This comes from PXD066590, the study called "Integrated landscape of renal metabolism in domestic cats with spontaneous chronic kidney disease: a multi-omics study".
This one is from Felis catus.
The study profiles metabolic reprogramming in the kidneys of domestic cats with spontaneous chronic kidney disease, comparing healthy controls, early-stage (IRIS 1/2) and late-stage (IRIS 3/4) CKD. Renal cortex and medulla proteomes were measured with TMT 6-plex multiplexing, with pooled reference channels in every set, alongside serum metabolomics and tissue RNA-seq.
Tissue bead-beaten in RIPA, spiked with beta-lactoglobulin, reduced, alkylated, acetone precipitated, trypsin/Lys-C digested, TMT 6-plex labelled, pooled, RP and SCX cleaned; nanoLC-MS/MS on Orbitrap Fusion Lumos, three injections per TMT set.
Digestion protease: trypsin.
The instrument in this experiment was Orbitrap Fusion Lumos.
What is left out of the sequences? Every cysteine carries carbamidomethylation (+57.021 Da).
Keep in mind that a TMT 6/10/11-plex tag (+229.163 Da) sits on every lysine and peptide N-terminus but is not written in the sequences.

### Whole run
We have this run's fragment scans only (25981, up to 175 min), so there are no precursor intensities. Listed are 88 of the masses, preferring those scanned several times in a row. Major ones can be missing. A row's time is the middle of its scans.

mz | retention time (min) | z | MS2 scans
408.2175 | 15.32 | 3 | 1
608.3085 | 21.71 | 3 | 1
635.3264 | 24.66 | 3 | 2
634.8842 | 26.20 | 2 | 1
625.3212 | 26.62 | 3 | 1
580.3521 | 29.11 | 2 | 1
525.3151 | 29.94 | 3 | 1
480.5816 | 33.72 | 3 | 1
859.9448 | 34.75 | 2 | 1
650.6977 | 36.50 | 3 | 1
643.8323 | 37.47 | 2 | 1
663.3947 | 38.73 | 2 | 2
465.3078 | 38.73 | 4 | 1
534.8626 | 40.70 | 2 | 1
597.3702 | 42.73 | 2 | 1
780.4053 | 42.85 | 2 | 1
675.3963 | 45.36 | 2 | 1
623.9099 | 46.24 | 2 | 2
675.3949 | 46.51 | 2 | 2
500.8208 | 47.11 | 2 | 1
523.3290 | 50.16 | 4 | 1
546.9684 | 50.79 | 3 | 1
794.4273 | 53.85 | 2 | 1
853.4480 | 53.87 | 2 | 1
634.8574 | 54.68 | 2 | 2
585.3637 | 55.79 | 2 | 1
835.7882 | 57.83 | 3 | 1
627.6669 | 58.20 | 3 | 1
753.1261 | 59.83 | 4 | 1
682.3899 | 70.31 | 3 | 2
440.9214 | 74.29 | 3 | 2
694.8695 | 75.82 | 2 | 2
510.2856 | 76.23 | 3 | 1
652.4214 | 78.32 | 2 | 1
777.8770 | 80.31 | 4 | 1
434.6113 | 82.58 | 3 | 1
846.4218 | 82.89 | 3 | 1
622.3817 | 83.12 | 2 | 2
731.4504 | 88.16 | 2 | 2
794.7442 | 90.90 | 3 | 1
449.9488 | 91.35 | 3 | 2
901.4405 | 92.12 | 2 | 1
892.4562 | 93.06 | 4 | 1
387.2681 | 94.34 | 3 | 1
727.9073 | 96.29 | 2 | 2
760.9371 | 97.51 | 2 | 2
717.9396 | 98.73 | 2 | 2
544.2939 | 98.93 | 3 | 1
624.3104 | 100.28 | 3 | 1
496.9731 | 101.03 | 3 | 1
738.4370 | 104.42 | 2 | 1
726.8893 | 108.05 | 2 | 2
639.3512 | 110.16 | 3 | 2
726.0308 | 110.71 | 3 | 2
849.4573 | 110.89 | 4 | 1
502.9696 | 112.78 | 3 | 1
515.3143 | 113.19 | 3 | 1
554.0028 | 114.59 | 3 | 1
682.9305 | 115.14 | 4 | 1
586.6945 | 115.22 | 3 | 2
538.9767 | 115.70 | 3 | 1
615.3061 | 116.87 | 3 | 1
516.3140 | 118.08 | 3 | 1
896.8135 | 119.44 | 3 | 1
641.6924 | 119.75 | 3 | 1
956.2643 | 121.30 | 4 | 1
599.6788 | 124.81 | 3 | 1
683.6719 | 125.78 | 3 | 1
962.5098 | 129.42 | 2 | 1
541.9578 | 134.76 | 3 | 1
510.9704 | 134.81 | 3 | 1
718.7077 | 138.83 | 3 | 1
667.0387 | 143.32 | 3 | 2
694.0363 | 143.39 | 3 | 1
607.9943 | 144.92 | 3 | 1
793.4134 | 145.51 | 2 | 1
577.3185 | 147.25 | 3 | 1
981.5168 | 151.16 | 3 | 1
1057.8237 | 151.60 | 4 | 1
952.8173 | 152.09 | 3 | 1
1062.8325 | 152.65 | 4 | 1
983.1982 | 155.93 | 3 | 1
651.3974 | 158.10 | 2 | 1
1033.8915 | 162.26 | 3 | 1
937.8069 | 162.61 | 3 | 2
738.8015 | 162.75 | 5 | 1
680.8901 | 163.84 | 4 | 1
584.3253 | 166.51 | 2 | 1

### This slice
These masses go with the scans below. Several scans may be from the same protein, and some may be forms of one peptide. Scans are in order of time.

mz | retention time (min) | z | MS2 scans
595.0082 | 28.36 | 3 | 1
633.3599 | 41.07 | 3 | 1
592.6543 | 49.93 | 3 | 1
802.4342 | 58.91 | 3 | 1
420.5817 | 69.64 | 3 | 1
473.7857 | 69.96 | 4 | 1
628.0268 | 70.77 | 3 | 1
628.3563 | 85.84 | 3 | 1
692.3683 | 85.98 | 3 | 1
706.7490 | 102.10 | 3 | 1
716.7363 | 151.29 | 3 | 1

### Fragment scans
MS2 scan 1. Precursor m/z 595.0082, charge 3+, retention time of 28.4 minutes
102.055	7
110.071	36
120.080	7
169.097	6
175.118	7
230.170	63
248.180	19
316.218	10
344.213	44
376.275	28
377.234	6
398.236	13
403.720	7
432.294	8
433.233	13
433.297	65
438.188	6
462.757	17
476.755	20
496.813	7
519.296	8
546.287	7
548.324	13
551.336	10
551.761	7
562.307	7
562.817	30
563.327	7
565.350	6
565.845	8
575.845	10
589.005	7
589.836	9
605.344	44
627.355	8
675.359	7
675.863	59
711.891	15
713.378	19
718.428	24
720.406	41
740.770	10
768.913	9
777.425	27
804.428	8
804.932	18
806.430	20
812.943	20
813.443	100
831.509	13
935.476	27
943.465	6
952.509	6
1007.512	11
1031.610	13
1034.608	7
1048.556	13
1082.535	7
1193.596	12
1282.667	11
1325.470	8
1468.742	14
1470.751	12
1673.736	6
Interpretation: NPPREEIIGDGK
Posterior probability: 99%
Could also be: none found
From: Endoribonuclease LACTB2 (LACTB2, A0ABI7W6Y1)
Explained peaks:
  433.297 y2
  230.170 tag ion
  675.863 b10^2
  344.213 b1
  605.344 y4
  720.406 y11^2
  376.275 y1
  935.476 b6-NH3
  718.428 y5
  476.755 b6^2
  806.430 b5-NH3
  711.891 y11-NH3^2
  1048.556 b7-NH3
  548.324 y3
  831.509 y6
  316.218 a1
  589.836 b8^2
  102.055 imm. E
  589.005 p-H2O^3
  403.720 b5-NH3^2
  952.509 b6

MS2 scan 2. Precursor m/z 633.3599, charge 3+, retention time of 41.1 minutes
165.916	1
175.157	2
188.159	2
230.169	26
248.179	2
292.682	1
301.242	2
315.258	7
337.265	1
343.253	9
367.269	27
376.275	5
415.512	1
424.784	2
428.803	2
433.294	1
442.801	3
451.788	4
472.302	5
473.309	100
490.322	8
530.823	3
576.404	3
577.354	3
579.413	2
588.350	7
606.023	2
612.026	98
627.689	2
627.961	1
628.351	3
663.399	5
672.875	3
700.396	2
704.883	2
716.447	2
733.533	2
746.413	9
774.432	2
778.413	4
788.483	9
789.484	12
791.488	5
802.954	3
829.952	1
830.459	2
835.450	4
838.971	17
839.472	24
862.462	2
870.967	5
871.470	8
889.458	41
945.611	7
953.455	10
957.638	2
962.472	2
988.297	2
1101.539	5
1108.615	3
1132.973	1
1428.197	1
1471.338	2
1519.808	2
Interpretation: IFSNM[Oxidation]DPDKK
Posterior probability: 99%
Could also be: none found
From: Endoribonuclease LACTB2 (LACTB2, A0ABI7W6Y1)
Explained peaks:
  473.309 y4^2
  612.026 p-CH4SO^3
  889.458 b6-CH4SO
  367.269 y2^2
  230.169 tag ion
  953.455 b6
  343.253 b1
  746.413 y9-CH4SO^2
  490.322 b2
  945.611 y4
  315.258 a1
  1101.539 b8-CH4SO
  376.275 y1
  778.413 y9^2
  530.823 y5^2
  577.354 b3
  672.875 y8-CH4SO^2
  733.533 y2
  774.432 b5-CH4SO
  627.689 p-NH3^3
  704.883 y8^2
  424.784 y3^2

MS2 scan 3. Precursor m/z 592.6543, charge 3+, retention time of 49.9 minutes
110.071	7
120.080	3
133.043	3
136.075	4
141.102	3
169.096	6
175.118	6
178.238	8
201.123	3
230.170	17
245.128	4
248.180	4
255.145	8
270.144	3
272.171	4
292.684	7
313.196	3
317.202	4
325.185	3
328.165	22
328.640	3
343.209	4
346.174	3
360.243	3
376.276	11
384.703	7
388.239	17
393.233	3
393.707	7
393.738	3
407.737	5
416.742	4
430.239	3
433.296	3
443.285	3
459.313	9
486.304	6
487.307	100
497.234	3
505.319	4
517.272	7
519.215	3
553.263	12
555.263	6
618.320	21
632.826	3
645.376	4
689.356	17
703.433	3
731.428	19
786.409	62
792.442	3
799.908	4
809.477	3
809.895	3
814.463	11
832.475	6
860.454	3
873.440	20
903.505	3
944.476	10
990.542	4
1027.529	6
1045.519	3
Interpretation: SAVPFTASPATSSAPR
Posterior probability: 99%
Could also be: none found
From: PDZ and LIM domain 1 (PDLIM1, A0ABI7XWP8)
Explained peaks:
  487.307 b3
  786.409 y8
  328.165 PFT-H2O internal
  618.320 y6
  873.440 y9
  731.428 b5
  388.239 b2
  689.356 y7
  230.170 tag ion
  814.463 b6-H2O
  944.476 y10
  459.313 a3
  255.145 y2-NH3
  517.272 y5
  393.707 y8^2
  384.703 y8-H2O^2
  175.118 y1
  832.475 b6
  169.096 PA internal
  990.542 b8
  343.209 y3
  317.202 b1
  245.128 PF internal
  272.171 y2
  360.243 a2
  141.102 PA-CO internal
  1045.519 y11
  346.174 PFT internal
  703.433 a5
  120.080 imm. F
  270.144 PAT internal
  430.239 y4
  903.505 b7

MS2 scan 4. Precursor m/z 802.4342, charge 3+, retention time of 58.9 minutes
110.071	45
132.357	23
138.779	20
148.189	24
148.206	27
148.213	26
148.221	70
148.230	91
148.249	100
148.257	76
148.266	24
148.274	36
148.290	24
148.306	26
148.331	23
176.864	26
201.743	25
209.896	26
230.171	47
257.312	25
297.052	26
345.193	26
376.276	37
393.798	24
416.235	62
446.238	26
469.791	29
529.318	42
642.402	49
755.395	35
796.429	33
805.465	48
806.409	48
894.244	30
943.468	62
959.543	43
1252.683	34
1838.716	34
Interpretation: ADIIYPGHGPVIHN[Deamidated]AEDK
Posterior probability: 85%
Could also be: none of these [15%]
From: Endoribonuclease LACTB2 (LACTB2, A0ABI7W6Y1)
Explained peaks:
  416.235 b2
  943.468 y6
  642.402 b4
  805.465 b5
  806.409 y5
  230.171 tag ion
  110.071 imm. H
  959.543 b7
  529.318 b3
  376.276 y1
  1252.683 y9
  796.429 p-H2O^3

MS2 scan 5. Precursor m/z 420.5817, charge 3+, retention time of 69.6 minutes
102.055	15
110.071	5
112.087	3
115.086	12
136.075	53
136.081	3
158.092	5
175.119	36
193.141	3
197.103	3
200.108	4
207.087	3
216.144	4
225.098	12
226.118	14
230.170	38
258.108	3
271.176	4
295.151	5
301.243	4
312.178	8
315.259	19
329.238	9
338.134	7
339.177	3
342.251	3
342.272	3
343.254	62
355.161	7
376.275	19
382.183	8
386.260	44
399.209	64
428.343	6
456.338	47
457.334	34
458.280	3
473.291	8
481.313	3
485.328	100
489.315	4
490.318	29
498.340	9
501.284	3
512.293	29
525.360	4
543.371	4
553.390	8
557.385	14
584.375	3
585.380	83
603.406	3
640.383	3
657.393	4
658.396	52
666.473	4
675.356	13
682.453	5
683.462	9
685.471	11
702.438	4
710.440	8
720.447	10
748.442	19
Interpretation: ILEYISHR
Posterior probability: 99%
Could also be: none found
From: Endoribonuclease LACTB2 (LACTB2, A0ABI7W6Y1)
Explained peaks:
  585.380 b3
  399.209 y3
  343.254 b1
  136.075 imm. Y
  456.338 b2
  230.170 tag ion
  175.119 y1
  512.293 y4
  315.259 a1
  748.442 b4
  102.055 imm. E
  557.385 a3
  675.356 y5
  225.098 SH internal
  720.447 a4
  382.183 y3-NH3
  312.178 y2
  428.343 a2
  295.151 y2-NH3
  110.071 imm. H
  158.092 y1-NH3
  200.108 y3^2
  197.103 SH-CO internal
  112.087 imm. R-NH3
  207.087 SH-H2O internal

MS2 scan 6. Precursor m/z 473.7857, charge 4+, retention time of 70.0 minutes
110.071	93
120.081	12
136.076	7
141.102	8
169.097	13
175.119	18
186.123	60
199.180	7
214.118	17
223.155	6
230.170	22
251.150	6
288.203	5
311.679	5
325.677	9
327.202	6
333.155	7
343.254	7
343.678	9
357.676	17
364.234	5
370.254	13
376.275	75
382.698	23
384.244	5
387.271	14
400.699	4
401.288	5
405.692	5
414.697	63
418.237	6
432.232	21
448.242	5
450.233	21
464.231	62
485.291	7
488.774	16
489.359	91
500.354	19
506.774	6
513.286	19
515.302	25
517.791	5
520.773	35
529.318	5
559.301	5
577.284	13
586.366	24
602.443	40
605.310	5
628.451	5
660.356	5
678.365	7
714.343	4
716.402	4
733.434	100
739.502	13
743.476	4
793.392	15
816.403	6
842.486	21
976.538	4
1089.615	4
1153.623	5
Interpretation: M[Oxidation]AEHNVLLHLIK
Posterior probability: 99%
Could also be: none found
From: Endoribonuclease LACTB2 (LACTB2, A0ABI7W6Y1)
Explained peaks:
  110.071 imm. H
  489.359 y2
  376.275 y1
  414.697 b5^2
  464.231 b6^2
  186.123 NV-CO internal
  602.443 y3
  520.773 b7^2
  230.170 tag ion
  513.286 b3-CH4SO
  357.676 b4^2
  214.118 NV internal
  370.254 y4^2
  577.284 b3
  739.502 y4
  327.202 NVL internal
  251.150 LH internal
  223.155 LH-CO internal
  448.242 b2
  405.692 b5-H2O^2
  364.234 LLH internal
  384.244 b2-CH4SO
  1153.623 b8
  714.343 b4
  976.538 b7-CH4SO

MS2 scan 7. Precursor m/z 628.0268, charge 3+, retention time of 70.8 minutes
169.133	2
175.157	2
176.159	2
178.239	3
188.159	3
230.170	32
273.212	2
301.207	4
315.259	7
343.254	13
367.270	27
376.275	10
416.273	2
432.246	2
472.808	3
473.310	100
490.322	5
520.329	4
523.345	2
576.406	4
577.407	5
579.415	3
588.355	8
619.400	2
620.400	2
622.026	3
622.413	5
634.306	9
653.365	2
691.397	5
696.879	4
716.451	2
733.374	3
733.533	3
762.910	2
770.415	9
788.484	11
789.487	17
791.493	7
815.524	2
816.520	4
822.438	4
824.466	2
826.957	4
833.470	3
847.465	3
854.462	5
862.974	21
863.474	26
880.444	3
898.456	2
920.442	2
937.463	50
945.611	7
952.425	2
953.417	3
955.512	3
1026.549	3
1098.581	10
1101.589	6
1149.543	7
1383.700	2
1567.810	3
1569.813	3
Against scan 2, this peptide measures about 16.00 Da lighter. Shared peaks include that scan's b1, b2, y1, y2, y2^2, y4 and y4^2. Shifted by that mass, divided by the ion's charge: scan 2's b6 to 937.463, y8^2 to 696.879, y9^2 to 770.415.
Interpretation: IFSNMDPDKK
Posterior probability: 99%
Could also be: none found
From: Endoribonuclease LACTB2 (LACTB2, A0ABI7W6Y1)
Explained peaks:
  473.310 y4^2
  937.463 b6
  230.170 tag ion
  367.270 y2^2
  343.254 b1
  376.275 y1
  770.415 y9^2
  315.259 a1
  945.611 y4
  1149.543 b8
  691.397 b4
  490.322 b2
  822.438 b5
  696.879 y8^2
  733.533 y2
  622.026 p-H2O^3
  920.442 b6-NH3
  653.365 y7^2
  416.273 y3-NH3^2

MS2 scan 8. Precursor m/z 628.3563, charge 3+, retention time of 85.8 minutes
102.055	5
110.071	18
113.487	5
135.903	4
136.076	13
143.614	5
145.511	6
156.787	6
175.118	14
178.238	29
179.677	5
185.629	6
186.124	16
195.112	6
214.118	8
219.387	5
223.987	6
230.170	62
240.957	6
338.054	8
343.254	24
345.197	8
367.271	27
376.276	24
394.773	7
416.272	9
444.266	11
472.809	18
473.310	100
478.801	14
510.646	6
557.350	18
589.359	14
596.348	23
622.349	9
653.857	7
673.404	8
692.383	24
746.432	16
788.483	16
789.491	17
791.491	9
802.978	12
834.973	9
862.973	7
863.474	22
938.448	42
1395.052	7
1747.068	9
Compared with scan 7, this peptide measures about 0.99 Da heavier. The peaks in common include that scan's b1, y1, y2^2 and y4^2. Shifted by that mass, divided by the ion's charge: that scan's b4 to 692.383, b6 to 938.448, y7^2 to 653.857.
Interpretation: IFSN[Deamidated]MDPDKK
Posterior probability: 99%
Could also be: none found
From: Endoribonuclease LACTB2 (LACTB2, A0ABI7W6Y1)
Explained peaks:
  473.310 y4^2
  230.170 tag ion
  938.448 b6
  367.271 y2^2
  343.254 b1
  376.276 y1
  692.383 b4
  596.348 y6^2
  416.272 y3-NH3^2
  622.349 p-H2O^3
  653.857 y7^2

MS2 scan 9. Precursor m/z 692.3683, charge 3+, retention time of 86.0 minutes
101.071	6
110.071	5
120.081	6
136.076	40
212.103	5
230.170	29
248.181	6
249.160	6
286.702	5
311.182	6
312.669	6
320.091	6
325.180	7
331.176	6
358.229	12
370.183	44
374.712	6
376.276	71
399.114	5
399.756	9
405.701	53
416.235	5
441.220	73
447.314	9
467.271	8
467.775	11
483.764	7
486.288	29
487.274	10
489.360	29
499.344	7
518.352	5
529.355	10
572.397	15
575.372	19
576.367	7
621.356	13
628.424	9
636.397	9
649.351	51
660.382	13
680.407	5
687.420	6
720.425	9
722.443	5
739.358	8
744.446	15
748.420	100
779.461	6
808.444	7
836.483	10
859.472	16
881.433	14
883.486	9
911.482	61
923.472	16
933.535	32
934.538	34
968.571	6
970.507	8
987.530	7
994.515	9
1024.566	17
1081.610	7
Interpretation: QQYVYLQDGDM[Oxidation]IK
Posterior probability: 99%
Could also be: none found
From: Endoribonuclease LACTB2 (LACTB2, A0ABI7W6Y1)
Explained peaks:
  748.420 b4
  376.276 y1
  911.482 b5
  649.351 b3
  136.076 imm. Y
  230.170 tag ion
  489.360 y2
  486.288 b2
  1024.566 b6
  859.472 y6-CH4SO
  923.472 y6
  572.397 y3-CH4SO
  744.446 y5-CH4SO
  621.356 a3
  358.229 b1
  720.425 a4
  636.397 y3
  883.486 a5
  987.530 y7-CH4SO
  808.444 y5
  101.071 imm. Q
  320.091 GDM[Oxidation] internal
  687.420 y4-CH4SO

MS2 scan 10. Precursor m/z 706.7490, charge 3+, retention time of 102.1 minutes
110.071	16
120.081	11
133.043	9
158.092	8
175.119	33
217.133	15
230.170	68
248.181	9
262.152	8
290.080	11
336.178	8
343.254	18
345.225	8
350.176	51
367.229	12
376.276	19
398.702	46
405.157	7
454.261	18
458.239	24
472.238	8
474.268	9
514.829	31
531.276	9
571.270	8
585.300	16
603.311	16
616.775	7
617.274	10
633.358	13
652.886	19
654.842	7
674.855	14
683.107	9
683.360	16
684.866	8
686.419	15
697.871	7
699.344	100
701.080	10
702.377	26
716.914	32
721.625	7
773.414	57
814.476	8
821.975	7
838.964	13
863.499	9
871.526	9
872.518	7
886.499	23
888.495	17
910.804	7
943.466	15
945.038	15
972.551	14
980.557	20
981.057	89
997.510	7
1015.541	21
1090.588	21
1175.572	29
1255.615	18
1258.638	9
Interpretation: LVGGKDFEQPLTISR
Posterior probability: 99%
Could also be: none found
From: PDZ and LIM domain 1 (PDLIM1, A0ABI7XWP8)
Explained peaks:
  230.170 tag ion
  175.119 y1
  716.914 b9^2
  514.829 b6^2
  1090.588 y9
  652.886 b8^2
  343.254 b1
  888.495 y14^2
  603.311 y10^2
  686.419 y6
  838.964 y13^2
  120.081 imm. F
  701.080 p-NH3^3
  863.499 b12-H2O^2
  814.476 y7
  262.152 y2
  158.092 y1-NH3
  821.975 b11^2

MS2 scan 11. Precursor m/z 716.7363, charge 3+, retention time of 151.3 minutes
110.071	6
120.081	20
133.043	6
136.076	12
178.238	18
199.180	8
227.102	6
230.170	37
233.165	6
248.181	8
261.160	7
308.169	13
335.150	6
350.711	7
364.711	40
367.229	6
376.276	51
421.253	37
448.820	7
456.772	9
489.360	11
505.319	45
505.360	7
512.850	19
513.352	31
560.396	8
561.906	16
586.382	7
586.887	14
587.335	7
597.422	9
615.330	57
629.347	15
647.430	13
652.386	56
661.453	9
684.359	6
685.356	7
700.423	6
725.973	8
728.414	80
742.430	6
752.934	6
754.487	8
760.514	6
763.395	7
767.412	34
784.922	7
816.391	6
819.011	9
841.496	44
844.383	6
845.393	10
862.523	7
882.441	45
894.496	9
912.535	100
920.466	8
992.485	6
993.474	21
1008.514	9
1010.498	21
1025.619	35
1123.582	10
Interpretation: EQQILALLQDN[Deamidated]FEK
Posterior probability: 99%
Could also be: none found
From: Endoribonuclease LACTB2 (LACTB2, A0ABI7W6Y1)
Explained peaks:
  912.535 b6
  728.414 b4
  615.330 b3
  652.386 y3
  376.276 y1
  505.319 y2
  882.441 y5
  841.496 b5
  230.170 tag ion
  1025.619 b7
  767.412 y4
  1010.498 y6
  993.474 y6-NH3
  120.081 imm. F
  1123.582 y7
  587.335 a3
  700.423 a4
  992.485 y6-H2O

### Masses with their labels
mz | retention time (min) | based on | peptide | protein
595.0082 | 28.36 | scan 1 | NPPREEIIGDGK | LACTB2
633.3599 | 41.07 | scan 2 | IFSNM[Oxidation]DPDKK | LACTB2
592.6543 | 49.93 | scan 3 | SAVPFTASPATSSAPR | PDLIM1
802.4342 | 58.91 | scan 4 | ADIIYPGHGPVIHN[Deamidated]AEDK | LACTB2
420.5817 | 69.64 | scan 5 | ILEYISHR | LACTB2
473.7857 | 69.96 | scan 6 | M[Oxidation]AEHNVLLHLIK | LACTB2
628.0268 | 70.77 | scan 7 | IFSNMDPDKK | LACTB2
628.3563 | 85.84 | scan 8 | IFSN[Deamidated]MDPDKK | LACTB2
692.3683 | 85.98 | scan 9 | QQYVYLQDGDM[Oxidation]IK | LACTB2
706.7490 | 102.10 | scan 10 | LVGGKDFEQPLTISR | PDLIM1
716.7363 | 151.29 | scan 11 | EQQILALLQDN[Deamidated]FEK | LACTB2

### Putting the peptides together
- Scans 1, 2, 4, 5, 6, 7, 8, 9 and 11: 7 peptides of Endoribonuclease LACTB2 (LACTB2, A0ABI7W6Y1). These scans cover residues 107-131, 192-217, 221-234, 256-267 and 274-283 of its 288 residues.
- Scans 3 and 10: 2 peptides of PDZ and LIM domain 1 (PDLIM1, A0ABI7XWP8). These scans cover residues 52-66 and 157-172 of its 363 residues.